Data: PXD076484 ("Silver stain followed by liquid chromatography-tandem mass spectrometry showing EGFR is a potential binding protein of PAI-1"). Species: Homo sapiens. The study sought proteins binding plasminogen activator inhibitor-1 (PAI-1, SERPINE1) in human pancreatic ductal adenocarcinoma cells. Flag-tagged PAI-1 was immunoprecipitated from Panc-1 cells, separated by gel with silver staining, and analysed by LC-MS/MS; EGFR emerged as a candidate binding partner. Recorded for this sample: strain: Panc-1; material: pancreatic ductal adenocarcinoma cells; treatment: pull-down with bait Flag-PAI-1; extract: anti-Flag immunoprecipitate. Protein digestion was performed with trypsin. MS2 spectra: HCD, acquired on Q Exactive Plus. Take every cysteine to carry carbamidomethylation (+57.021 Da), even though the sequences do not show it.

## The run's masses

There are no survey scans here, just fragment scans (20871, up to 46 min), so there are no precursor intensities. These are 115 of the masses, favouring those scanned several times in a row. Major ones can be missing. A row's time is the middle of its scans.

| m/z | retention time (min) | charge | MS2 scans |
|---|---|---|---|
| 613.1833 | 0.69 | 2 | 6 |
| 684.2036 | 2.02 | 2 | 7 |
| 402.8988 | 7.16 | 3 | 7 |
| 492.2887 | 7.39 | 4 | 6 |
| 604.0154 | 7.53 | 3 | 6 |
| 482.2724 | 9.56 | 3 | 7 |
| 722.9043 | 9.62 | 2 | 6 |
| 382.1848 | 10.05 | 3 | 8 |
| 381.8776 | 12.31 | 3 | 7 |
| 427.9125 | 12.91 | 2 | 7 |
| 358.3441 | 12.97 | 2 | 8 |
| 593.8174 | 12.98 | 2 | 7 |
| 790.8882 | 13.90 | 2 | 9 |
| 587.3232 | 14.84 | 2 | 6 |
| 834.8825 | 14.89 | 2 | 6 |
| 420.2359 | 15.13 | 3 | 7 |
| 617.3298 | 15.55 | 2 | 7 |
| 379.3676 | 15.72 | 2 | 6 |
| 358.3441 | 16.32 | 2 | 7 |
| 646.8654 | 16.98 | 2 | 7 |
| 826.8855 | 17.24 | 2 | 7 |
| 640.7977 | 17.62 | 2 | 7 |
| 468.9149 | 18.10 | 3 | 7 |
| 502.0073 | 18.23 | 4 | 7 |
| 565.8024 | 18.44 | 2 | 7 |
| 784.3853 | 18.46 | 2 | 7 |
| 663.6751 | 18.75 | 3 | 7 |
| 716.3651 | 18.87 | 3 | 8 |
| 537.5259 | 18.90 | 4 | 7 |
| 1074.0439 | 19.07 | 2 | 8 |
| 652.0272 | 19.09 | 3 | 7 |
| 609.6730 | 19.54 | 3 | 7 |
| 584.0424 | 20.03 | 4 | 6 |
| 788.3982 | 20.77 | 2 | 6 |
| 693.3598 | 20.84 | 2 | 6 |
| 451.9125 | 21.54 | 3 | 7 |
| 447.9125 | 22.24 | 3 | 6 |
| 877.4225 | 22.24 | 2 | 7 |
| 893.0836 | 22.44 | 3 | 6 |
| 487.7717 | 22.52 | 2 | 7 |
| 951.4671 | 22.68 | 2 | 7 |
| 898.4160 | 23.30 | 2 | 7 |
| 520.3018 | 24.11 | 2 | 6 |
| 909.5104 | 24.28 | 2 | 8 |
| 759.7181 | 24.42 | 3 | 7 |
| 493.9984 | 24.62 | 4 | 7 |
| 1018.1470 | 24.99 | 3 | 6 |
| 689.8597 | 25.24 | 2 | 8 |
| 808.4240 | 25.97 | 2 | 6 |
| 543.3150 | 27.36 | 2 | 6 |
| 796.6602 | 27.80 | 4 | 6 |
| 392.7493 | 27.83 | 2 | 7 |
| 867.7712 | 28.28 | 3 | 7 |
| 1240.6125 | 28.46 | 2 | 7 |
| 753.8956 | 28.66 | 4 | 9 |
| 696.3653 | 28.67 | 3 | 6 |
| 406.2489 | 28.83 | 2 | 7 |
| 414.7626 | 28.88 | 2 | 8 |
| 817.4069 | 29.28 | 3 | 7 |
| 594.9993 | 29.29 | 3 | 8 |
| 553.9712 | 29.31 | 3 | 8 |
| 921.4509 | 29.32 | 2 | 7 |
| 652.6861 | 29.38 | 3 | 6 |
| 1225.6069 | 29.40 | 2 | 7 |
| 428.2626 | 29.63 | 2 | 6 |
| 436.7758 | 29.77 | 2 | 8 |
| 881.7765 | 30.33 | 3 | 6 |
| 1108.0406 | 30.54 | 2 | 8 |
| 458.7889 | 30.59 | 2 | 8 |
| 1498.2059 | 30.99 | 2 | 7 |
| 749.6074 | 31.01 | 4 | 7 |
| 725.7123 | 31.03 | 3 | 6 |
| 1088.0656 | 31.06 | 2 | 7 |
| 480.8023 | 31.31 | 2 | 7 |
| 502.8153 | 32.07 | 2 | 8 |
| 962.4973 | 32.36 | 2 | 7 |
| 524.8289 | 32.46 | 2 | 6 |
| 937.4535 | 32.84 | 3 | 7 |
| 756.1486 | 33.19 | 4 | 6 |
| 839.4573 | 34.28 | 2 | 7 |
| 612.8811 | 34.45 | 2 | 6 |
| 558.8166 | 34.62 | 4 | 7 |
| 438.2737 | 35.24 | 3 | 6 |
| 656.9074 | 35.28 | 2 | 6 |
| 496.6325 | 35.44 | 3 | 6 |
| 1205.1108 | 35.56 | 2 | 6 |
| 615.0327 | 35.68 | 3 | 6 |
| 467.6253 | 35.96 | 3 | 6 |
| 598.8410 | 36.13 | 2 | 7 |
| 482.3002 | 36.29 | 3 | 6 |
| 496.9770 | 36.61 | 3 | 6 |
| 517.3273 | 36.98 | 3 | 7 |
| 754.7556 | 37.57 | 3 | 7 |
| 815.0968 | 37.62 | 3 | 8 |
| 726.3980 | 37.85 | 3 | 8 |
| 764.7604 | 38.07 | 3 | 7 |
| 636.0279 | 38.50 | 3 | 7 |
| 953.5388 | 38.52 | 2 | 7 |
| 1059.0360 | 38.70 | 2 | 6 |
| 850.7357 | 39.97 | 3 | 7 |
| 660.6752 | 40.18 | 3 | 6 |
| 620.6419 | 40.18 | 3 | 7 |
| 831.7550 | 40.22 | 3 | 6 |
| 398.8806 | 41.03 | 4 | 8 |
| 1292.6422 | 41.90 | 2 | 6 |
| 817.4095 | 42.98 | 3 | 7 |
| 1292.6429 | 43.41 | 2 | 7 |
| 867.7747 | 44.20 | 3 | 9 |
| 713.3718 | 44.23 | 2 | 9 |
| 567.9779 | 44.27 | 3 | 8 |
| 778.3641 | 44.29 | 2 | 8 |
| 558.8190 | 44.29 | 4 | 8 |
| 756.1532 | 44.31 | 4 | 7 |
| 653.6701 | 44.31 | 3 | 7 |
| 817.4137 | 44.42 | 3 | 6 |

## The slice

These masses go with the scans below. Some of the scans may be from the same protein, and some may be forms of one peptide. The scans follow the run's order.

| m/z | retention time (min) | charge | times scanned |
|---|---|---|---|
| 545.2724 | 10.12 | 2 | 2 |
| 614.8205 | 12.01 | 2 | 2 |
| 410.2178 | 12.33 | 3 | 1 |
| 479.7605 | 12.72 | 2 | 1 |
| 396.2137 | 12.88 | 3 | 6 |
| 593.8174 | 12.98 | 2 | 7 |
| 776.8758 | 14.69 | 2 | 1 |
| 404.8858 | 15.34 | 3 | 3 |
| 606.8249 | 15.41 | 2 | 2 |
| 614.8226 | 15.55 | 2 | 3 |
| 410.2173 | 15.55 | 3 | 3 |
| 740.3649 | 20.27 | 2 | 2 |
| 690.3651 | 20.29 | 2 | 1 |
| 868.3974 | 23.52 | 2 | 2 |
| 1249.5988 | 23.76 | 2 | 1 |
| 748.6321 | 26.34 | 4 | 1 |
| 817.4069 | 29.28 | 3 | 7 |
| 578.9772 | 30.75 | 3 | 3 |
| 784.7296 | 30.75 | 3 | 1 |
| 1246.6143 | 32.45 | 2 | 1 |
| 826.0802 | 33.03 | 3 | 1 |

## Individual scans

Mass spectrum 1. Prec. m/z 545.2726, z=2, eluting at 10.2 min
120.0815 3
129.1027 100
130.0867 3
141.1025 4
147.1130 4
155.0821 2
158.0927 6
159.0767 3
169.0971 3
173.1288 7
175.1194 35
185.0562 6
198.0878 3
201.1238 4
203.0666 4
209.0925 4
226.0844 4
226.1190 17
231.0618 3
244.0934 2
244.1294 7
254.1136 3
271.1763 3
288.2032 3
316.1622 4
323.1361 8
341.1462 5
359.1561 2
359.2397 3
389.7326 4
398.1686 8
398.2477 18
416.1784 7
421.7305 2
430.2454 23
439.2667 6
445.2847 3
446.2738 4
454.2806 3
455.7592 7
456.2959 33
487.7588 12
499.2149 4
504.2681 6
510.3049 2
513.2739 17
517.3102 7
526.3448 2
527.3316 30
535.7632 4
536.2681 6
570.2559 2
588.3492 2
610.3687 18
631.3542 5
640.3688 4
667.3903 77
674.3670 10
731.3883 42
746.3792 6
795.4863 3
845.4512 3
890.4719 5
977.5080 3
Sequences that fit:
#1 DDKGM[+15.9949]APALR | 0.99
Ions assigned:
667.3903  y(7)-CH4SO+
731.3883  y(7)+
175.1194  y(1)+
456.2959  y(4)+
527.3316  y(5)+
430.2454  y(8)++
398.2477  y(8)-CH4SO++
610.3687  y(6)-CH4SO+
513.2739  precursor-CH4SO++
487.7588  y(9)++
674.3670  y(6)+
398.1686  b(4)-H2O+
455.7592  y(9)-CH4SO++
416.1784  b(4)+
158.0927  y(1)-NH3+
536.2681  precursor-H2O++
439.2667  y(4)-NH3+
341.1462  b(3)-H2O+
203.0666  a(2)+
499.2149  b(5)-CH4SO+
359.2397  y(3)+
231.0618  b(2)+
795.4863  y(8)-CH4SO+
288.2032  y(2)+
271.1763  y(2)-NH3+
421.7305  y(8)-NH3++
570.2559  b(6)-CH4SO+
359.1561  b(3)+
510.3049  y(5)-NH3+

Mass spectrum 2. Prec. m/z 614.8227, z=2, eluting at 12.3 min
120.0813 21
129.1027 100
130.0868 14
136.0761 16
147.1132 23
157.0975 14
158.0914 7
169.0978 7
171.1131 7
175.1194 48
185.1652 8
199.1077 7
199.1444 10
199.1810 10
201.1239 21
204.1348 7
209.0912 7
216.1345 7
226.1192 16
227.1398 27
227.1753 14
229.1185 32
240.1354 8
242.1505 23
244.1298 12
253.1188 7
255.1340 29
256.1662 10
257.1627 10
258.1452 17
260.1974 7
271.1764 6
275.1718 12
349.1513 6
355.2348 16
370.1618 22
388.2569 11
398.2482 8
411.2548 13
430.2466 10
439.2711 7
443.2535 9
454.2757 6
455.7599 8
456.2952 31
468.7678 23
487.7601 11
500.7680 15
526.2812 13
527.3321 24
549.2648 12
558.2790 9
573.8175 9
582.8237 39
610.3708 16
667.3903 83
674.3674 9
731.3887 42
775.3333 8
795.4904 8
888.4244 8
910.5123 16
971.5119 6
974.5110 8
Against scan 1, this peptide measures about 139.10 Da heavier. Recurring here: that scan's y(1)+, y(4)+, y(5)+, y(6)+, y(7)+, y(8)++ and y(9)++. Shifted by that mass: that scan's b(2)+ to 370.1618 (b(3)+ here).
Sequences that fit:
#1 [+26.0157]-IDDKGM[+15.9949]APALR | 0.85
Ions assigned:
667.3903  y(7)-CH4SO+
175.1194  y(1)+
731.3887  y(7)+
582.8237  precursor-CH4SO++
456.2952  y(4)+
255.1340  b(2)+
227.1398  a(2)+
527.3321  y(5)+
370.1618  b(3)+
610.3708  y(6)-CH4SO+
910.5123  y(9)-CH4SO+
487.7601  y(9)++
430.2466  y(8)++
674.3674  y(6)+
795.4904  y(8)-CH4SO+
398.2482  y(8)-CH4SO++
240.1354  int APA
974.5110  y(9)+
455.7599  y(9)-CH4SO++
439.2711  y(4)-NH3+
158.0914  y(1)-NH3+
271.1764  y(2)-NH3+

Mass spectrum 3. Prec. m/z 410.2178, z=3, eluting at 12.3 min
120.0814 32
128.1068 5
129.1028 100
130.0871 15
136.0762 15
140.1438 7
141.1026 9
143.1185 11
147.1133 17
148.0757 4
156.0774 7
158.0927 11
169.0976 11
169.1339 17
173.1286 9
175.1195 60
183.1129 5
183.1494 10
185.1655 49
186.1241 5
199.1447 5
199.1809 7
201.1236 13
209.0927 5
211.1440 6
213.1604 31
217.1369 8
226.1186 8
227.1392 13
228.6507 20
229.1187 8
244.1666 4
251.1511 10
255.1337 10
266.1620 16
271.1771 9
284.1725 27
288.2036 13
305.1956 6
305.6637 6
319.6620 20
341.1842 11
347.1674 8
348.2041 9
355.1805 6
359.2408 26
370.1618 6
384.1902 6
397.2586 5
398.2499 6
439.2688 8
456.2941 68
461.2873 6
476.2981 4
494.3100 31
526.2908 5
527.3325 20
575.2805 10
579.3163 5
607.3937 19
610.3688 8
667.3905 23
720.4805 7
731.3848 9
Same neutral mass as scan 2, at another charge and at about the same time. Recurring here: scan 2's b(2)+, b(3)+, y(1)+, y(4)+, y(5)+ and y(7)+.
Sequences that fit:
#1 [+26.0157]-IDDKGM[+15.9949]APALR | 0.85
Ions assigned:
456.2941  y(4)+
175.1195  y(1)+
359.2408  y(3)+
667.3905  y(7)-CH4SO+
228.6507  y(4)++
527.3325  y(5)+
288.2036  y(2)+
227.1392  a(2)+
158.0927  y(1)-NH3+
255.1337  b(2)+
271.1771  y(2)-NH3+
731.3848  y(7)+
439.2688  y(4)-NH3+
610.3688  y(6)-CH4SO+
370.1618  b(3)+

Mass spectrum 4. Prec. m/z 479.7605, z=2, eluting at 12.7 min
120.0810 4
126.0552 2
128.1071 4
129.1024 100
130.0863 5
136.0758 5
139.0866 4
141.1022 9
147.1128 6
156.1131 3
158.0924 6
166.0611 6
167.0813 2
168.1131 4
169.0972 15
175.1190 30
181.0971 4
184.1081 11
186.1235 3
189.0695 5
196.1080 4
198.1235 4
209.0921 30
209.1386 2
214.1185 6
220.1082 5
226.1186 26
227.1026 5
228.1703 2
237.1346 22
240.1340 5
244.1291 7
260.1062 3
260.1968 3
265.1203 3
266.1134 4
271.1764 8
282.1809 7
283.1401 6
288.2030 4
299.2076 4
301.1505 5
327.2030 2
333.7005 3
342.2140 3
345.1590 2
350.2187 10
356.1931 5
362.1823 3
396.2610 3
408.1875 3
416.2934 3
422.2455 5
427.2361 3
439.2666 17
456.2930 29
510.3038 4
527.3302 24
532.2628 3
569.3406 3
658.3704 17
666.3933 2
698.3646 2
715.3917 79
Relative to scan 1, this peptide measures about 131.02 Da lighter. Recurring here: scan 1's y(1)+, y(2)+, y(4)+ and y(5)+. Shifted by that mass, divided by the ion's charge: scan 1's y(9)++ to 422.2455 (y(8)++ here).
Sequences that fit:
#1 DKGMAPALR | 0.99
Ions assigned:
715.3917  y(7)+
175.1190  y(1)+
456.2930  y(4)+
226.1186  b(2)-H2O+
527.3302  y(5)+
439.2666  y(4)-NH3+
658.3704  y(6)+
169.0972  int AP
141.1022  int AP-CO
271.1764  y(2)-NH3+
244.1291  b(2)+
282.1809  int PAL
283.1401  b(3)-H2O+
158.0924  y(1)-NH3+
301.1505  b(3)+
240.1340  int APA
227.1026  b(2)-NH3+
422.2455  y(8)++
189.0695  int GM
510.3038  y(5)-NH3+
288.2030  y(2)+
342.2140  y(3)-NH3+
186.1235  int KG
260.1062  int GMA
698.3646  y(7)-NH3+

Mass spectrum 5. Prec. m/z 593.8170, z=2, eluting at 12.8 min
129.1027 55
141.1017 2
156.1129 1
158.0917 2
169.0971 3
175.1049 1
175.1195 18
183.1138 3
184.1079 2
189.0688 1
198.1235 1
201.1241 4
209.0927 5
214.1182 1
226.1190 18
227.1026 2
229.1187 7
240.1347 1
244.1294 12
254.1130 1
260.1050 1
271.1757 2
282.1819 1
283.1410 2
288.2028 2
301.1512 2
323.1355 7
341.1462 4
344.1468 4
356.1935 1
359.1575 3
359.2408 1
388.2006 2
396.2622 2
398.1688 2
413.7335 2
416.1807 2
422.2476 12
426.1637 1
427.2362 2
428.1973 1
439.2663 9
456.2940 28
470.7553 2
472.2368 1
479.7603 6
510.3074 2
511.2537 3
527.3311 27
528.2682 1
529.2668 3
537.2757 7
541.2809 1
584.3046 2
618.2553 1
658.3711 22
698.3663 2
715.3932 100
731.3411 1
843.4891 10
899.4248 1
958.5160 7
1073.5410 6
Compared with scan 4, the neutral mass is about 228.11 Da heavier. Shared peaks include that scan's y(1)+, y(2)+, y(4)+, y(5)+, y(6)+, y(7)+ and y(8)++. Shifted by that mass: that scan's b(2)+ to 472.2368 (b(4)+ here), b(3)+ to 529.2668 (b(5)+ here).
Sequences that fit:
#1 IDDKGMAPALR | 0.99
Ions assigned:
715.3932  y(7)+
456.2940  y(4)+
527.3311  y(5)+
658.3711  y(6)+
175.1195  y(1)+
422.2476  y(8)++
244.1294  int DK
843.4891  y(8)+
439.2663  y(4)-NH3+
958.5160  y(9)+
229.1187  b(2)+
537.2757  y(10)++
479.7603  y(9)++
1073.5410  y(10)+
201.1241  a(2)+
344.1468  b(3)+
359.1575  int DDK
529.2668  b(5)+
169.0971  int AP
511.2537  b(5)-H2O+
271.1757  y(2)-NH3+
510.3074  y(5)-NH3+
470.7553  y(9)-H2O++
416.1807  int DDKG
301.1512  int DKG
413.7335  y(8)-NH3++
698.3663  y(7)-NH3+
158.0917  y(1)-NH3+
288.2028  y(2)+
388.2006  int KGMA
141.1017  int AP-CO
359.2408  y(3)+
282.1819  int PAL
240.1347  int APA
260.1050  int GMA
528.2682  y(10)-H2O++
472.2368  b(4)+
899.4248  b(9)+
189.0688  int GM
731.3411  b(7)+

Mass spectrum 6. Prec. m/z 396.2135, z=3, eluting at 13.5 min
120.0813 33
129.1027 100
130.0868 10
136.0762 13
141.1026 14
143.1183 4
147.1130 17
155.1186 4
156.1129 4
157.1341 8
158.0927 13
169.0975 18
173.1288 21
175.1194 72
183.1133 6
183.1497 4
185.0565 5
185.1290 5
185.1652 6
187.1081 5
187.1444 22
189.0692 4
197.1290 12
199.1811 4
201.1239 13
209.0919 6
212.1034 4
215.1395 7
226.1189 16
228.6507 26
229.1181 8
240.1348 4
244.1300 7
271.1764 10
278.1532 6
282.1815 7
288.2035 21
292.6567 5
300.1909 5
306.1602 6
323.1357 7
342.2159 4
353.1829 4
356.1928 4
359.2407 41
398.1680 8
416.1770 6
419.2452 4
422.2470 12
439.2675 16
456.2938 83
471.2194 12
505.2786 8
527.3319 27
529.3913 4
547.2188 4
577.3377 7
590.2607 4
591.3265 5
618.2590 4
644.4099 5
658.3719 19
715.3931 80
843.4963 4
Same neutral mass as scan 5, in a different charge state. Recurring here: that scan's y(2)+, y(3)+, y(4)+, y(5)+, y(6)+, y(7)+, y(8)+ and y(8)++.
Sequences that fit:
#1 IDDKGMAPALR | 0.99
Ions assigned:
456.2938  y(4)+
715.3931  y(7)+
175.1194  y(1)+
359.2407  y(3)+
527.3319  y(5)+
228.6507  y(4)++
288.2035  y(2)+
658.3719  y(6)+
169.0975  int AP
439.2675  y(4)-NH3+
141.1026  int AP-CO
158.0927  y(1)-NH3+
201.1239  a(2)+
422.2470  y(8)++
271.1764  y(2)-NH3+
229.1181  b(2)+
157.1341  int AL-CO
282.1815  int PAL
244.1300  int DK
416.1770  int DDKG
185.1290  int AL
240.1348  int APA
342.2159  y(3)-NH3+
189.0692  int GM
843.4963  y(8)+

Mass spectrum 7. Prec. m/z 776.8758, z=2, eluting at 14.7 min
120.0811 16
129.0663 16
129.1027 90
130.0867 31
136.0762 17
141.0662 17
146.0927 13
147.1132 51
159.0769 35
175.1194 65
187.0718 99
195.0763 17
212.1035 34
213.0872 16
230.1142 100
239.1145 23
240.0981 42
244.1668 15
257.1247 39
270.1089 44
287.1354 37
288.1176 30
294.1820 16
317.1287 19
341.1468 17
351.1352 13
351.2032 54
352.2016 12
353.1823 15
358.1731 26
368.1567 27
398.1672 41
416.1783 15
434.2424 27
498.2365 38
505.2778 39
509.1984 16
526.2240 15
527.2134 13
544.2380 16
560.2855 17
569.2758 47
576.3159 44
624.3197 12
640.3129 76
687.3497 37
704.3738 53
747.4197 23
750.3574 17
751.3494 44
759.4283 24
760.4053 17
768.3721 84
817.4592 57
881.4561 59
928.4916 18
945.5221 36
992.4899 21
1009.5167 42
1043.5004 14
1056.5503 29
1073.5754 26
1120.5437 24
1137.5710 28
Sequences that fit:
#1 GETQQQIQAAM[+15.9949]GFK | 0.99
Ions assigned:
230.1142  int TQ
187.0718  b(2)+
129.1027  y(1)-H2O+
768.3721  y(7)+
640.3129  y(6)+
881.4561  y(8)+
817.4592  y(8)-CH4SO+
351.2032  y(3)+
704.3738  y(7)-CH4SO+
147.1132  y(1)+
569.2758  y(5)+
576.3159  y(6)-CH4SO+
270.1089  b(3)-H2O+
751.3494  y(7)-NH3+
1009.5167  y(9)+
398.1672  b(4)-H2O+
505.2778  y(5)-CH4SO+
257.1247  int QQ
498.2365  y(4)+
945.5221  y(9)-CH4SO+
159.0769  a(2)+
212.1035  int TQ-H2O
130.0867  y(1)-NH3+
288.1176  b(3)+
1137.5710  y(10)+
434.2424  y(4)-CH4SO+
1073.5754  y(10)-CH4SO+
358.1731  int TQQ
1120.5437  y(10)-NH3+
992.4899  y(9)-NH3+
120.0811  immonium F
544.2380  b(5)+
294.1820  y(2)+
416.1783  b(4)+
526.2240  b(5)-H2O+
527.2134  b(5)-NH3+

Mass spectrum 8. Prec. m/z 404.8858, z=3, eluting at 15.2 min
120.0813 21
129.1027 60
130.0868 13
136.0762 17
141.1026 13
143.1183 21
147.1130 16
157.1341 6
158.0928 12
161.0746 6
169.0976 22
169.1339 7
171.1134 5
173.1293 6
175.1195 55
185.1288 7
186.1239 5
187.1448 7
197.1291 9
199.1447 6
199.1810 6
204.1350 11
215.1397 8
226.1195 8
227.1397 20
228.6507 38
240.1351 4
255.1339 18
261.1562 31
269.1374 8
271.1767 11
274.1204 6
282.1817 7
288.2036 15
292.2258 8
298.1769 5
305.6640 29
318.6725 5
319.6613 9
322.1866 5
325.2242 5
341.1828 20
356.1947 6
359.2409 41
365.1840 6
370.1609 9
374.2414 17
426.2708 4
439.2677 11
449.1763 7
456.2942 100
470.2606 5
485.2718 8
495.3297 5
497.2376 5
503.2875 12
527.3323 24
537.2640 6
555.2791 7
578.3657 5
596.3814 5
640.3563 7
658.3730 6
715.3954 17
Relative to scan 2, the neutral mass is about 16.00 Da lighter. The peaks in common include scan 2's b(2)+, b(3)+, y(1)+, y(4)+ and y(5)+. Moved by the same mass: that scan's y(6)+ to 658.3730, y(7)+ to 715.3954.
Sequences that fit:
#1 [+26.0157]-IDDKGMAPALR | 0.90
Ions assigned:
456.2942  y(4)+
175.1195  y(1)+
359.2409  y(3)+
228.6507  y(4)++
527.3323  y(5)+
169.0976  int AP
227.1397  a(2)+
255.1339  b(2)+
715.3954  y(7)+
288.2036  y(2)+
141.1026  int AP-CO
158.0928  y(1)-NH3+
439.2677  y(4)-NH3+
271.1767  y(2)-NH3+
370.1609  b(3)+
269.1374  b(5)-H2O++
555.2791  b(5)+
185.1288  int AL
282.1817  int PAL
157.1341  int AL-CO
658.3730  y(6)+
186.1239  int KG
240.1351  int APA

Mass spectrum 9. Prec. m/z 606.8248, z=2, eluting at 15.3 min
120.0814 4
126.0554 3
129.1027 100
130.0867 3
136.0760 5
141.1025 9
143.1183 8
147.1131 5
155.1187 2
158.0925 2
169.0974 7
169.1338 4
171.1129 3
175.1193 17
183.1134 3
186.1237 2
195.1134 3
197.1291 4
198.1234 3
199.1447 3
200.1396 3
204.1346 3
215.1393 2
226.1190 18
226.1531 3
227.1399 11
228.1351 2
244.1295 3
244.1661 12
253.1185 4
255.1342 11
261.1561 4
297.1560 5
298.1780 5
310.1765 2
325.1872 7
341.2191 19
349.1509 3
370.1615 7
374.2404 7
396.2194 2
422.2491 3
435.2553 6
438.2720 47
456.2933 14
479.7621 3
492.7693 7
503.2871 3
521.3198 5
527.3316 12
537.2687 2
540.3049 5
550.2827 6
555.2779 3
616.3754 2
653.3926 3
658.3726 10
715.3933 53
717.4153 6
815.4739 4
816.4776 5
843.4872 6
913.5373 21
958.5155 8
The same neutral mass as scan 8, at another charge and at about the same time. Recurring here: that scan's b(2)+, b(3)+, b(5)+, y(1)+, y(4)+, y(5)+, y(6)+ and y(7)+.
Sequences that fit:
#1 [+26.0157]-IDDKGMAPALR | 0.60
Ions assigned:
715.3933  y(7)+
175.1193  y(1)+
456.2933  y(4)+
527.3316  y(5)+
255.1342  b(2)+
227.1399  a(2)+
658.3726  y(6)+
958.5155  y(9)+
370.1615  b(3)+
843.4872  y(8)+
422.2491  y(8)++
555.2779  b(5)+
479.7621  y(9)++
158.0925  y(1)-NH3+

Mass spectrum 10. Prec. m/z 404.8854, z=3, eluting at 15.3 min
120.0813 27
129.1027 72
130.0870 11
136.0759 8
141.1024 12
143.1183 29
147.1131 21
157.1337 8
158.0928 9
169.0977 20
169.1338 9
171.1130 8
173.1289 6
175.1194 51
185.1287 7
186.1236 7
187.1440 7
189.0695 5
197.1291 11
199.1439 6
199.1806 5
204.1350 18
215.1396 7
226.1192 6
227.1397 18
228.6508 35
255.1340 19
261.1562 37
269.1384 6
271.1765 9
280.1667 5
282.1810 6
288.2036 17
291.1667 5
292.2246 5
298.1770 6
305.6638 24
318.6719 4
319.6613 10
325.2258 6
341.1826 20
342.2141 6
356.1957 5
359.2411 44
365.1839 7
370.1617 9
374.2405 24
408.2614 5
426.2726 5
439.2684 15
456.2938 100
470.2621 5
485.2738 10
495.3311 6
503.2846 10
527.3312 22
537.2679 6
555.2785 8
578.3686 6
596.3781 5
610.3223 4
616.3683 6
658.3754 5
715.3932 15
Same precursor as scan 8 and at about the same time. Recurring here: that scan's y(1)+, y(2)+, y(3)+, y(4)+, y(4)++, y(5)+, y(6)+ and y(7)+.
Sequences that fit:
#1 [+26.0157]-IDDKGMAPALR | 0.85
Ions assigned:
456.2938  y(4)+
175.1194  y(1)+
359.2411  y(3)+
228.6508  y(4)++
527.3312  y(5)+
169.0977  int AP
255.1340  b(2)+
227.1397  a(2)+
288.2036  y(2)+
439.2684  y(4)-NH3+
715.3932  y(7)+
141.1024  int AP-CO
271.1765  y(2)-NH3+
158.0928  y(1)-NH3+
370.1617  b(3)+
555.2785  b(5)+
157.1337  int AL-CO
186.1236  int KG
185.1287  int AL
282.1810  int PAL
269.1384  b(5)-H2O++
342.2141  y(3)-NH3+
658.3754  y(6)+
189.0695  int GM

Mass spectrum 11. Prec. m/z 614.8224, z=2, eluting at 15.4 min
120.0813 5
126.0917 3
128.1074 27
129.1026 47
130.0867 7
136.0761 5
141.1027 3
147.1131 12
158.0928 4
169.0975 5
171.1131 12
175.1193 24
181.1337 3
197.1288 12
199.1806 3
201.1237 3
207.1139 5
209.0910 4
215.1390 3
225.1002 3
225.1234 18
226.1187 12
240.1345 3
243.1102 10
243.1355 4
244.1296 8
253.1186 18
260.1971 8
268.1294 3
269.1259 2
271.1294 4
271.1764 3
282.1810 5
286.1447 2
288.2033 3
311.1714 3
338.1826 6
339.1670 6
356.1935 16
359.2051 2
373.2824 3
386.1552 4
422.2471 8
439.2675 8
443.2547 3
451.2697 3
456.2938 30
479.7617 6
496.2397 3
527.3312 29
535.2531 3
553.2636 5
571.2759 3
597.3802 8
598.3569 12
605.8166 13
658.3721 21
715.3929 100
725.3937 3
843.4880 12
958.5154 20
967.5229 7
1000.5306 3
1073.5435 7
Relative to scan 5, this peptide measures about 42.01 Da heavier. The peaks in common include scan 5's y(5)+, y(6)+, y(7)+, y(8)+, y(8)++, y(9)+, y(9)++ and y(10)+. Shifted by that mass: scan 5's b(2)+ to 271.1294, b(3)+ to 386.1552, b(5)+ to 571.2759.
Sequences that fit:
#1 [+42.0106]-IDDKGMAPALR | 0.90
Ions assigned:
715.3929  y(7)+
456.2938  y(4)+
527.3312  y(5)+
128.1074  a(1)+
175.1193  y(1)+
658.3721  y(6)+
958.5154  y(9)+
253.1186  b(2)-H2O+
605.8166  precursor-H2O++
843.4880  y(8)+
439.2675  y(4)-NH3+
422.2471  y(8)++
244.1296  int DK
1073.5435  y(10)+
479.7617  y(9)++
169.0975  int AP
553.2636  b(5)-H2O+
282.1810  int PAL
271.1294  b(2)+
158.0928  y(1)-NH3+
243.1355  a(2)+
386.1552  b(3)+
288.2033  y(2)+
271.1764  y(2)-NH3+
571.2759  b(5)+
496.2397  b(4)-H2O+
141.1027  int AP-CO
240.1345  int APA

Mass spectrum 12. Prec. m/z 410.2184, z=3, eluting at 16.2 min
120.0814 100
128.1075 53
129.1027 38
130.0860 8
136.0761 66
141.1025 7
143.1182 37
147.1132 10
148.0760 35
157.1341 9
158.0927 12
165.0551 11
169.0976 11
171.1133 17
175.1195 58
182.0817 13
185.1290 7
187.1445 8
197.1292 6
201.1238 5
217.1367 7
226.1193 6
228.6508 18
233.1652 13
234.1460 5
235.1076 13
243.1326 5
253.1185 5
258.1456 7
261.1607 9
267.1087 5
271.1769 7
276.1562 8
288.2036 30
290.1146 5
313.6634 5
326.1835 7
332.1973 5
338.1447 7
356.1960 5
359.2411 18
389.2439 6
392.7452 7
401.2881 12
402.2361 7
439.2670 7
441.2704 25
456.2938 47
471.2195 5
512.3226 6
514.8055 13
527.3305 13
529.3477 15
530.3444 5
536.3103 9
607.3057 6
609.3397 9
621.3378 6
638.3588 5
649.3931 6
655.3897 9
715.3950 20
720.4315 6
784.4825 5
The same neutral mass as scan 11, at another charge. Recurring here: scan 11's y(1)+, y(2)+, y(4)+, y(5)+ and y(7)+.
Sequences that fit:
#1 [+42.0106]-IDDKGMAPALR | 0.85
Ions assigned:
175.1195  y(1)+
128.1075  a(1)+
456.2938  y(4)+
288.2036  y(2)+
715.3950  y(7)+
359.2411  y(3)+
228.6508  y(4)++
527.3305  y(5)+
158.0927  y(1)-NH3+
271.1769  y(2)-NH3+
439.2670  y(4)-NH3+
471.2195  b(9)++
253.1185  b(2)-H2O+
243.1326  a(2)+

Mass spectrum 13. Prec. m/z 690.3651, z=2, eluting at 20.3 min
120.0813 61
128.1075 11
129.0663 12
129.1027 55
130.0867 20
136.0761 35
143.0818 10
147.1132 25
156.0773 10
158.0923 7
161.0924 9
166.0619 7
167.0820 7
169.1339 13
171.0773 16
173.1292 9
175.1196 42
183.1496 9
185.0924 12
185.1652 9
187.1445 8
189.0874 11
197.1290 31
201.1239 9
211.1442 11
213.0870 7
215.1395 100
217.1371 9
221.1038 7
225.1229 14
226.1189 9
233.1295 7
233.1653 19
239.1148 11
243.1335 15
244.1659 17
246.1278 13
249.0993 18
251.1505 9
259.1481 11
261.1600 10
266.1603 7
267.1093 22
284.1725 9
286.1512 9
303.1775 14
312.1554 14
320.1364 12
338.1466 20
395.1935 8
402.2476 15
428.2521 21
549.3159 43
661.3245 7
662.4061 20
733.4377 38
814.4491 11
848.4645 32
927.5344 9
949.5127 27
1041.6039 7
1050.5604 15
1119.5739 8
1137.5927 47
Sequences that fit:
#1 EISTTDAIFVQR | 0.99
Ions assigned:
215.1395  a(2)+
120.0813  immonium F
1137.5927  y(10)+
549.3159  y(4)+
175.1196  y(1)+
733.4377  y(6)+
848.4645  y(7)+
949.5127  y(8)+
662.4061  y(5)+
233.1653  int IF-CO
171.0773  int ST-H2O
1050.5604  y(9)+
243.1335  b(2)+
402.2476  y(3)+
225.1229  b(2)-H2O+
303.1775  y(2)+
312.1554  b(3)-H2O+
189.0874  int ST
261.1600  int IF
201.1239  int IS
161.0924  int ST-CO
173.1292  int IS-CO
286.1512  y(2)-NH3+
1119.5739  y(10)-H2O+
158.0923  y(1)-NH3+

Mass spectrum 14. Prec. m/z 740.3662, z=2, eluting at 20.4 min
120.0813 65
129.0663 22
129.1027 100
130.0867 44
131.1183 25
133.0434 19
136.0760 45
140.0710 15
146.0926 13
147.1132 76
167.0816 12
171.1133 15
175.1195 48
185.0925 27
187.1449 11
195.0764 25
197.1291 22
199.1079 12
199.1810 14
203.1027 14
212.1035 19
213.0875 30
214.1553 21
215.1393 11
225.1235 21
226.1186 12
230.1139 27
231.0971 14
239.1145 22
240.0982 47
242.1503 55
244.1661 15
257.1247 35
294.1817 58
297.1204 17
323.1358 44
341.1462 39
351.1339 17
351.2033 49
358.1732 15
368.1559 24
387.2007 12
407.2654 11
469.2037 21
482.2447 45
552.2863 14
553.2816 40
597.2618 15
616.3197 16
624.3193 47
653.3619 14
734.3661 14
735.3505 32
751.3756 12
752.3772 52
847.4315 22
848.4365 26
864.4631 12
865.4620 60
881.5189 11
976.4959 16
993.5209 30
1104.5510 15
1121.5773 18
Compared with scan 7, this peptide measures about 73.02 Da lighter. Shared peaks include scan 7's y(1)+, y(2)+ and y(3)+.
Sequences that fit:
#1 ETQQQIQAAMGFK | 0.99
Ions assigned:
129.1027  y(1)-H2O+
147.1132  y(1)+
120.0813  immonium F
865.4620  y(8)+
294.1817  y(2)+
242.1503  int QI
752.3772  y(7)+
351.2033  y(3)+
624.3193  y(6)+
482.2447  y(4)+
130.0867  y(1)-NH3+
553.2816  y(5)+
341.1462  b(3)-H2O+
257.1247  int QQ
735.3505  y(7)-NH3+
213.0875  b(2)-H2O+
993.5209  y(9)+
230.1139  int TQ
848.4365  y(8)-NH3+
214.1553  int QI-CO
469.2037  b(4)-H2O+
212.1035  int TQ-H2O
1121.5773  y(10)+
976.4959  y(9)-NH3+
1104.5510  y(10)-NH3+
358.1732  int TQQ
597.2618  b(5)-H2O+
231.0971  b(2)+
203.1027  a(2)+

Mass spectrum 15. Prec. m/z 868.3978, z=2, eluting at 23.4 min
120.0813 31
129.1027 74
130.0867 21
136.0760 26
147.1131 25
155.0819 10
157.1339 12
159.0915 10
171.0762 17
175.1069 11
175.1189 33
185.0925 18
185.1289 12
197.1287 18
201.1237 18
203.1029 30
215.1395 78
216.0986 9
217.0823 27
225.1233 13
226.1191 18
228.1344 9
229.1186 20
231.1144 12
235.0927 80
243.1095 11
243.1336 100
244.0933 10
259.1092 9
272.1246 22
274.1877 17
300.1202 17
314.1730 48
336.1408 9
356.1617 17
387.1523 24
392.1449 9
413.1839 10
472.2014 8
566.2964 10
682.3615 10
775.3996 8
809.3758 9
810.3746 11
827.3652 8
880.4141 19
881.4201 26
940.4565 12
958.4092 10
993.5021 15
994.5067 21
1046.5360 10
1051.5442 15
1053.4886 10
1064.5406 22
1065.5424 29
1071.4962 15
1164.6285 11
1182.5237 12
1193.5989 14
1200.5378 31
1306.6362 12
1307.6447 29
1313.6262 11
Sequences that fit:
#1 ELMGPWNKDEISTTD | 0.90
Ions assigned:
243.1336  b(2)+
235.0927  y(2)+
215.1395  a(2)+
1200.5378  b(10)+
217.0823  y(2)-H2O+
356.1617  b(3)-H2O+
1071.4962  b(9)+
225.1233  b(2)-H2O+
1182.5237  b(10)-H2O+
1313.6262  b(11)+
413.1839  b(4)-H2O+
159.0915  immonium W
1053.4886  b(9)-H2O+
336.1408  y(3)+
472.2014  int MGPW

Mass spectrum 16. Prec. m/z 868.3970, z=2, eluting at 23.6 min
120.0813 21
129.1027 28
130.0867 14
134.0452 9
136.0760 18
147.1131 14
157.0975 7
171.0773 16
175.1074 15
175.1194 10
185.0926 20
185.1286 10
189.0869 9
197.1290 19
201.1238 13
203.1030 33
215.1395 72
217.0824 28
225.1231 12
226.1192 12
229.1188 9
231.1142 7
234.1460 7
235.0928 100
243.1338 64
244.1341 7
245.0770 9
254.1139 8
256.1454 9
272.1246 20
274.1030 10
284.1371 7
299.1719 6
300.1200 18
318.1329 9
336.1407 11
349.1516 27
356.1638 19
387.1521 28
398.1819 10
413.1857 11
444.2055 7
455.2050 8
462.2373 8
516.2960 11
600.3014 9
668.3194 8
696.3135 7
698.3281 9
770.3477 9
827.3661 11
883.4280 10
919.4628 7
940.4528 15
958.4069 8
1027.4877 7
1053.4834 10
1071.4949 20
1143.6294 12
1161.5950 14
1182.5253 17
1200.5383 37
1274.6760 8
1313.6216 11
Same precursor as scan 15 and at about the same time. Recurring here: that scan's b(2)+, b(9)+, b(10)+, b(11)+, y(2)+ and y(3)+.
Sequences that fit:
#1 ELMGPWNKDEISTTD | 0.99
Ions assigned:
235.0928  y(2)+
215.1395  a(2)+
243.1338  b(2)+
1200.5383  b(10)+
203.1030  int TT
217.0824  y(2)-H2O+
185.0926  int TT-H2O
1071.4949  b(9)+
356.1638  b(3)-H2O+
1182.5253  b(10)-H2O+
171.0773  int ST-H2O
175.1074  int TT-CO
201.1238  int IS
225.1231  b(2)-H2O+
1313.6216  b(11)+
336.1407  y(3)+
413.1857  b(4)-H2O+
1053.4834  b(9)-H2O+
398.1819  int PWN
318.1329  y(3)-H2O+
770.3477  int PWNKDE
134.0452  y(1)+
189.0869  int ST
245.0770  int DE
455.2050  int GPWN
696.3135  b(6)-H2O+

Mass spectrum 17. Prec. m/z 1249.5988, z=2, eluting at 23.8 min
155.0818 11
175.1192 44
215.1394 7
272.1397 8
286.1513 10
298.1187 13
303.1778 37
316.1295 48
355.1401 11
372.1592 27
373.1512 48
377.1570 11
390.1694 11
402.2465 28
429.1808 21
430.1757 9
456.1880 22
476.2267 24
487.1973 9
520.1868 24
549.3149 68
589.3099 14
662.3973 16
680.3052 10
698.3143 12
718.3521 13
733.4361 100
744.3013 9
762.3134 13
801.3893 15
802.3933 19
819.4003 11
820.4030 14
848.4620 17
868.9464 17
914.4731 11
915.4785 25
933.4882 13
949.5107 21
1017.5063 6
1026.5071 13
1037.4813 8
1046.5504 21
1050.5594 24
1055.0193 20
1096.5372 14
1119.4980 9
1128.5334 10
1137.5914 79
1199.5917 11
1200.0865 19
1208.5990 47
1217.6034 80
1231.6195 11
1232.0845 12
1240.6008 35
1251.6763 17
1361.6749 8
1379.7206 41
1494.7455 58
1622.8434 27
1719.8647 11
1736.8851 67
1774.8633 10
Compared with scan 13, the neutral mass is about 1118.47 Da heavier. The peaks in common include scan 13's y(3)+, y(4)+, y(5)+, y(6)+, y(7)+, y(8)+, y(9)+ and y(10)+.
Sequences that fit:
#1 ELM[+15.9949]GPW[+31.9898]NKDEISTTDAIFVQR | 0.90
Ions assigned:
733.4361  y(6)+
1217.6034  precursor-CH4SO++
1137.5914  y(10)+
549.3149  y(4)+
1736.8851  y(15)+
1494.7455  y(13)+
316.1295  int PW[+31.9898]
373.1512  int GPW[+31.9898]
175.1192  y(1)+
1379.7206  y(12)+
303.1778  y(2)+
1240.6008  precursor-H2O++
402.2465  y(3)+
1622.8434  y(14)+
372.1592  b(3)-H2O+
520.1868  int M[+15.9949]GPW[+31.9898]
1050.5594  y(9)+
429.1808  b(4)-H2O+
949.5107  y(8)+
1055.0193  y(18)++
848.4620  y(7)+
868.9464  y(15)++
662.3973  y(5)+
1096.5372  y(19)-CH4SO++
1026.5071  y(17)++
762.3134  b(6)+
698.3143  b(6)-CH4SO+
390.1694  b(3)+
155.0818  int GP
1719.8647  y(15)-NH3+
286.1513  y(2)-NH3+
1128.5334  y(19)++
430.1757  int PW[+31.9898]N
487.1973  int GPW[+31.9898]N
744.3013  b(6)-H2O+
215.1394  a(2)+
1017.5063  y(17)-H2O++

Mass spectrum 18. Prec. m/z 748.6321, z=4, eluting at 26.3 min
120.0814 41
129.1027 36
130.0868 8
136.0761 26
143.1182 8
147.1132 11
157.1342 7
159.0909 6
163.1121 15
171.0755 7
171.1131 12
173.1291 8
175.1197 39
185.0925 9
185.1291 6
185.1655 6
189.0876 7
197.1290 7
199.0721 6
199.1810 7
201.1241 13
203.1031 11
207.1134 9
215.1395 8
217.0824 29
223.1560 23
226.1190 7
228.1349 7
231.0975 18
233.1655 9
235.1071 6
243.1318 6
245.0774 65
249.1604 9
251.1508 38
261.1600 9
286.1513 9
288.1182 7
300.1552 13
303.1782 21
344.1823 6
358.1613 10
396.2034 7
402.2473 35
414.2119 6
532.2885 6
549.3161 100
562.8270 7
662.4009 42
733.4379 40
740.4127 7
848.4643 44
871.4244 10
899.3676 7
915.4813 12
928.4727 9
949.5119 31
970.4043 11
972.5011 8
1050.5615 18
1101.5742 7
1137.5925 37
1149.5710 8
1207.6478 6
Compared with scan 13, the neutral mass is about 1611.78 Da heavier. Shared peaks include that scan's y(3)+, y(4)+, y(5)+, y(6)+, y(7)+, y(8)+, y(9)+ and y(10)+.
Sequences that fit:
#1 HLYKELMGPWNKDEISTTDAIFVQR | 0.99
Ions assigned:
549.3161  y(4)+
245.0774  int DE
848.4643  y(7)+
662.4009  y(5)+
120.0814  immonium F
733.4379  y(6)+
175.1197  y(1)+
251.1508  b(2)+
1137.5925  y(10)+
402.2473  y(3)+
949.5119  y(8)+
217.0824  int TD
136.0761  immonium Y
223.1560  a(2)+
303.1782  y(2)+
1050.5615  y(9)+
201.1241  int IS
300.1552  int DAI
915.4813  b(7)+
203.1031  int TT
358.1613  int DEI
871.4244  b(14)++
185.0925  int TT-H2O
233.1655  int IF-CO
261.1600  int IF
286.1513  y(2)-NH3+
972.5011  b(8)+
173.1291  int IS-CO
189.0876  int ST
396.2034  b(3)-H2O+
157.1342  int AI-CO
228.1349  int VQ
171.0755  int ST-H2O
288.1182  int TDA
199.0721  int TD-H2O
185.1291  int AI
532.2885  y(4)-NH3+
414.2119  b(3)+
159.0909  immonium W

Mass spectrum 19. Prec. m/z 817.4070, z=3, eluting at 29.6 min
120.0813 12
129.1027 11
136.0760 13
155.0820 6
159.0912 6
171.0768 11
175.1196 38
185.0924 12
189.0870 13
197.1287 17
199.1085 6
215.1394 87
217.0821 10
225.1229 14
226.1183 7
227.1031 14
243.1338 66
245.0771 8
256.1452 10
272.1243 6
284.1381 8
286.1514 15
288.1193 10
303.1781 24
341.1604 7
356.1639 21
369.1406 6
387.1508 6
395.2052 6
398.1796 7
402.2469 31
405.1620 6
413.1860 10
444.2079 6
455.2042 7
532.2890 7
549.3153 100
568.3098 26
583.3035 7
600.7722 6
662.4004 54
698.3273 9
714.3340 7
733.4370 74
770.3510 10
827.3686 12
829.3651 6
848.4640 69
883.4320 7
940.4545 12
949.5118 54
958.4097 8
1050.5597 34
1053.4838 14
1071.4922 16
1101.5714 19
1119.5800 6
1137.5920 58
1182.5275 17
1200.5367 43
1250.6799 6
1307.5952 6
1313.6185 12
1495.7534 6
Against scan 18, the neutral mass is about 541.30 Da lighter. The peaks in common include that scan's y(3)+, y(4)+, y(5)+, y(6)+, y(7)+, y(8)+, y(9)+ and y(10)+. Shifted by that mass, divided by the ion's charge: scan 18's b(14)++ to 600.7722 (b(10)++ here).
Sequences that fit:
#1 ELMGPWNKDEISTTDAIFVQR | 0.99
Ions assigned:
549.3153  y(4)+
215.1394  a(2)+
733.4370  y(6)+
848.4640  y(7)+
243.1338  b(2)+
1137.5920  y(10)+
662.4004  y(5)+
949.5118  y(8)+
1200.5367  b(10)+
175.1196  y(1)+
1050.5597  y(9)+
402.2469  y(3)+
303.1781  y(2)+
356.1639  b(3)-H2O+
1182.5275  b(10)-H2O+
1071.4922  b(9)+
286.1514  y(2)-NH3+
1053.4838  b(9)-H2O+
225.1229  b(2)-H2O+
189.0870  int ST
1313.6185  b(11)+
120.0813  immonium F
171.0768  int ST-H2O
256.1452  int PW-CO
288.1193  int TDA
770.3510  int PWNKDE
217.0821  int TD
413.1860  b(4)-H2O+
284.1381  int PW
245.0771  int DE
532.2890  y(4)-NH3+
714.3340  b(6)+
455.2042  int GPWN
341.1604  int GPW
1250.6799  y(11)+
600.7722  b(10)++
1119.5800  y(10)-H2O+
155.0820  int GP
159.0912  immonium W
405.1620  int STTD

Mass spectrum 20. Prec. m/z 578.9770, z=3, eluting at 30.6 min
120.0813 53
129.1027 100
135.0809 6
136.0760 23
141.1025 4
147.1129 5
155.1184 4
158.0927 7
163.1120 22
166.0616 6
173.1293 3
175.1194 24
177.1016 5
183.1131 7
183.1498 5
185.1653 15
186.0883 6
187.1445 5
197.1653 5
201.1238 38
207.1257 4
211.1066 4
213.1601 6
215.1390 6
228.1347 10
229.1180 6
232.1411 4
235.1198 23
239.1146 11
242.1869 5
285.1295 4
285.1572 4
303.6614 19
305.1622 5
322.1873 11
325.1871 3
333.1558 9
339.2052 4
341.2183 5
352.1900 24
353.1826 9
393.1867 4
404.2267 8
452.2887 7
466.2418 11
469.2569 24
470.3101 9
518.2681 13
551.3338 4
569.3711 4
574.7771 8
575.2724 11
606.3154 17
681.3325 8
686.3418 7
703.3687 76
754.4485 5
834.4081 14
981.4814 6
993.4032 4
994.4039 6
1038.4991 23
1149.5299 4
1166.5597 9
Sequences that fit:
#1 DLKLVQGFMPHFFR | 0.99
Ions assigned:
703.3687  y(5)+
120.0813  immonium F
201.1238  a(2)+
175.1194  y(1)+
352.1900  y(5)++
469.2569  y(3)+
1038.4991  y(8)+
235.1198  int PH
303.6614  y(4)++
606.3154  y(4)+
185.1653  int LV-CO
834.4081  y(6)+
575.2724  y(9)-NH3++
322.1873  y(2)+
228.1347  int VQ
1166.5597  y(9)+
333.1558  int QGF
452.2887  b(4)-H2O+
158.0927  y(1)-NH3+
686.3418  y(5)-NH3+
981.4814  y(7)+
213.1601  int LV
186.0883  int QG
229.1180  b(2)+
242.1869  int LK
754.4485  b(7)+
341.2183  int LVQ
305.1622  y(2)-NH3+
207.1257  int PH-CO
339.2052  b(3)-H2O+
211.1066  b(2)-H2O+
1149.5299  y(9)-NH3+
285.1572  int VQG
569.3711  b(5)+

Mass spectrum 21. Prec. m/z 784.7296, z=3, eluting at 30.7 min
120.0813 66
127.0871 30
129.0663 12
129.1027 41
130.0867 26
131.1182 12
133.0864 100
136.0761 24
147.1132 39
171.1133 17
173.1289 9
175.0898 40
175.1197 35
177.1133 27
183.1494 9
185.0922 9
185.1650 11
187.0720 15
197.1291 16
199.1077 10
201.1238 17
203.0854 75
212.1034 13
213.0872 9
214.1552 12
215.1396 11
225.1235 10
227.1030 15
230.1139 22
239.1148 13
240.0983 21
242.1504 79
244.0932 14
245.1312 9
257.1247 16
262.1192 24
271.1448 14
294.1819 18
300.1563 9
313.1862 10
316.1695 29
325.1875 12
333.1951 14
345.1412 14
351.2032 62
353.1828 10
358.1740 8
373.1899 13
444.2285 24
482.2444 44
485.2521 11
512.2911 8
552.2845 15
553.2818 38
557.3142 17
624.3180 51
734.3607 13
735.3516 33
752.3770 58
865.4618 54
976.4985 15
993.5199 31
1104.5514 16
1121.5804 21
Relative to scan 14, this peptide measures about 872.45 Da heavier. The peaks in common include scan 14's y(3)+, y(4)+, y(5)+, y(6)+, y(7)+, y(8)+, y(9)+ and y(10)+.
Sequences that fit:
#1 AMLQLTTGGETQQQIQAAMGFK | 0.99
Ions assigned:
242.1504  int LQ
203.0854  b(2)+
120.0813  immonium F
351.2032  y(3)+
752.3770  y(7)+
865.4618  y(8)+
624.3180  y(6)+
482.2444  y(4)+
129.1027  y(1)-H2O+
175.0898  a(2)+
147.1132  y(1)+
553.2818  y(5)+
735.3516  y(7)-NH3+
993.5199  y(9)+
316.1695  b(3)+
130.0867  y(1)-NH3+
444.2285  b(4)+
230.1139  int TQ
1121.5804  y(10)+
294.1819  y(2)+
557.3142  b(5)+
257.1247  int QQ
1104.5514  y(10)-NH3+
197.1291  int LT-H2O
976.4985  y(9)-NH3+
187.0720  int GE
333.1951  y(3)-H2O+
244.0932  int GGE
345.1412  int TGGE
212.1034  int TQ-H2O
373.1899  int MLQ
214.1552  int LQ-CO
215.1396  int LT
313.1862  int IQA
245.1312  int ML
358.1740  int TQQ

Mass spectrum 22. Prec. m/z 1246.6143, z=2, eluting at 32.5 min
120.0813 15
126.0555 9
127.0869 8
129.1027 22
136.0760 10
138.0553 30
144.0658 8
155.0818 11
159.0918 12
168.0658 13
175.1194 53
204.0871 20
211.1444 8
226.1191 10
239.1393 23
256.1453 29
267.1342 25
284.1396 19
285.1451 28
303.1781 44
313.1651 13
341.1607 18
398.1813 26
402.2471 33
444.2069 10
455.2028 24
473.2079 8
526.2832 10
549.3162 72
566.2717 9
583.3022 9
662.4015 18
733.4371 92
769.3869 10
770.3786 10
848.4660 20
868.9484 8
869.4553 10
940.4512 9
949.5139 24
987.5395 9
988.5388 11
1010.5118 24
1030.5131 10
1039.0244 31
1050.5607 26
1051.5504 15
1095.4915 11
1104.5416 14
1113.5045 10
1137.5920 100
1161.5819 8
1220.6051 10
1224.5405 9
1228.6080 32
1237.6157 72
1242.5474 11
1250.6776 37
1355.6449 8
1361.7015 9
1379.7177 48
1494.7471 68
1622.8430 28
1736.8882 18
Sequences that fit:
#1 [+42.0106]-ELMGPWNKDEISTTDAIFVQR | 0.25
Ions assigned:
1137.5920  y(10)+
733.4371  y(6)+
549.3162  y(4)+
1237.6157  precursor-H2O++
1494.7471  y(13)+
175.1194  y(1)+
1379.7177  y(12)+
303.1781  y(2)+
1250.6776  y(11)+
402.2471  y(3)+
1039.0244  y(18)++
256.1453  int PW-CO
285.1451  b(2)+
1622.8430  y(14)+
1050.5607  y(9)+
398.1813  int PWN
267.1342  b(2)-H2O+
949.5139  y(8)+
1010.5118  y(17)++
455.2028  int GPWN
848.4660  y(7)+
284.1396  int PW
1736.8882  y(15)+
341.1607  int GPW
662.4015  y(5)+
120.0813  immonium F
1104.5416  y(19)++
159.0918  immonium W
155.0818  int GP
1095.4915  b(9)-H2O+
1242.5474  b(10)+
1030.5131  y(18)-NH3++
1113.5045  b(9)+
869.4553  y(15)++ isotope
1361.7015  y(12)-H2O+
1224.5405  b(10)-H2O+
144.0658  a(1)+
1355.6449  b(11)+
868.9484  y(15)++
473.2079  b(4)+
127.0869  int GP-CO

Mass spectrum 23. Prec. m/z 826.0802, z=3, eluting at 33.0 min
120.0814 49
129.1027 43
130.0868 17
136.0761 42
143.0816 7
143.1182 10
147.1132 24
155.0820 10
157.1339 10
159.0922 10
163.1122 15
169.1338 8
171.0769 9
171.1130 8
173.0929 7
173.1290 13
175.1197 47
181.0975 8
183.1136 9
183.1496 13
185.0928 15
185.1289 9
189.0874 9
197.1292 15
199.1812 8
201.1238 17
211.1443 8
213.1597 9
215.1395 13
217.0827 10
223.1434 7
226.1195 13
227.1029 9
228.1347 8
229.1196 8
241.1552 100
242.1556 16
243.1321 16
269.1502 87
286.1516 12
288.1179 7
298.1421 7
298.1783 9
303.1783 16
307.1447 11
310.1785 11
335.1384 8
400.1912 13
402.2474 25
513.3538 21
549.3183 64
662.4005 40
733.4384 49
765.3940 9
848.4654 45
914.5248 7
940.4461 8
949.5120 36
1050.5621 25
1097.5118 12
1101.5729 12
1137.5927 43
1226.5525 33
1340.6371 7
Compared with scan 19, the neutral mass is about 26.02 Da heavier. Shared peaks include that scan's y(3)+, y(4)+, y(5)+, y(6)+, y(7)+, y(8)+, y(9)+ and y(10)+. Moved by the same mass: that scan's b(2)+ to 269.1502, b(9)+ to 1097.5118, b(10)+ to 1226.5525.
Sequences that fit:
#1 [+26.0157]-ELMGPWNKDEISTTDAIFVQR | 0.85
Ions assigned:
241.1552  a(2)+
269.1502  b(2)+
549.3183  y(4)+
733.4384  y(6)+
120.0814  immonium F
175.1197  y(1)+
848.4654  y(7)+
1137.5927  y(10)+
662.4005  y(5)+
949.5120  y(8)+
1226.5525  b(10)+
1050.5621  y(9)+
402.2474  y(3)+
201.1238  int IS
303.1783  y(2)+
400.1912  b(3)+
173.1290  int IS-CO
1097.5118  b(9)+
286.1516  y(2)-NH3+
159.0922  immonium W
217.0827  int TD
157.1339  int AI-CO
155.0820  int GP
189.0874  int ST
185.1289  int AI
183.1136  int IS-H2O
171.0769  int ST-H2O
228.1347  int VQ
288.1179  int TDA

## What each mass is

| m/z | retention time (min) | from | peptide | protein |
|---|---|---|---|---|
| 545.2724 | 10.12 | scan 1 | DDKGM[+15.9949]APALR | SERPINE1 |
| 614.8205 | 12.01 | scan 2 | [+26.0157]-IDDKGM[+15.9949]APALR | SERPINE1 |
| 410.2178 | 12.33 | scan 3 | [+26.0157]-IDDKGM[+15.9949]APALR | SERPINE1 |
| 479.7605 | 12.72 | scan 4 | DKGMAPALR | SERPINE1 |
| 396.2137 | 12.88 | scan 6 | IDDKGMAPALR | SERPINE1 |
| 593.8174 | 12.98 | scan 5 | IDDKGMAPALR | SERPINE1 |
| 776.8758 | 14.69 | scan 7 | GETQQQIQAAM[+15.9949]GFK | SERPINE1 |
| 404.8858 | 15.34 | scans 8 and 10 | [+26.0157]-IDDKGMAPALR | SERPINE1 |
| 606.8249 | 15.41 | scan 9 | [+26.0157]-IDDKGMAPALR (uncertain) | SERPINE1, if the peptide is right |
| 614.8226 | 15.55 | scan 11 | [+42.0106]-IDDKGMAPALR | SERPINE1 |
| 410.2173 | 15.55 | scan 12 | [+42.0106]-IDDKGMAPALR | SERPINE1 |
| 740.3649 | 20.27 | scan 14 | ETQQQIQAAMGFK | SERPINE1 |
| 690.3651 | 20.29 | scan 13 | EISTTDAIFVQR | SERPINE1 |
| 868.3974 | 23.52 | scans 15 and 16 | ELMGPWNKDEISTTD | SERPINE1 |
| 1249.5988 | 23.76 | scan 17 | ELM[+15.9949]GPW[+31.9898]NKDEISTTDAIFVQR | SERPINE1 |
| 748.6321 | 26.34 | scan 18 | HLYKELMGPWNKDEISTTDAIFVQR | SERPINE1 |
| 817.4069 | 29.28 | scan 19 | ELMGPWNKDEISTTDAIFVQR | SERPINE1 |
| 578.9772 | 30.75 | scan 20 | DLKLVQGFMPHFFR | SERPINE1 |
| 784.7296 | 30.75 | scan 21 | AMLQLTTGGETQQQIQAAMGFK | SERPINE1 |
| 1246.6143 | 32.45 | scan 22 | [+42.0106]-ELMGPWNKDEISTTDAIFVQR (only a guess) | SERPINE1, if the peptide is right |
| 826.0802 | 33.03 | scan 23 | [+26.0157]-ELMGPWNKDEISTTDAIFVQR | SERPINE1 |

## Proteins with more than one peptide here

- Scans 1, 2, 3, 4, 5, 6, 7, 8, 10, 11, 12, 13, 14, 15, 16, 17, 18, 19, 20, 21 and 23: 11 peptides of Plasminogen activator inhibitor 1 (SERPINE1, P05121). These scans cover residues 67-138 of its 402 residues. Scans 9 and 22 may belong here too.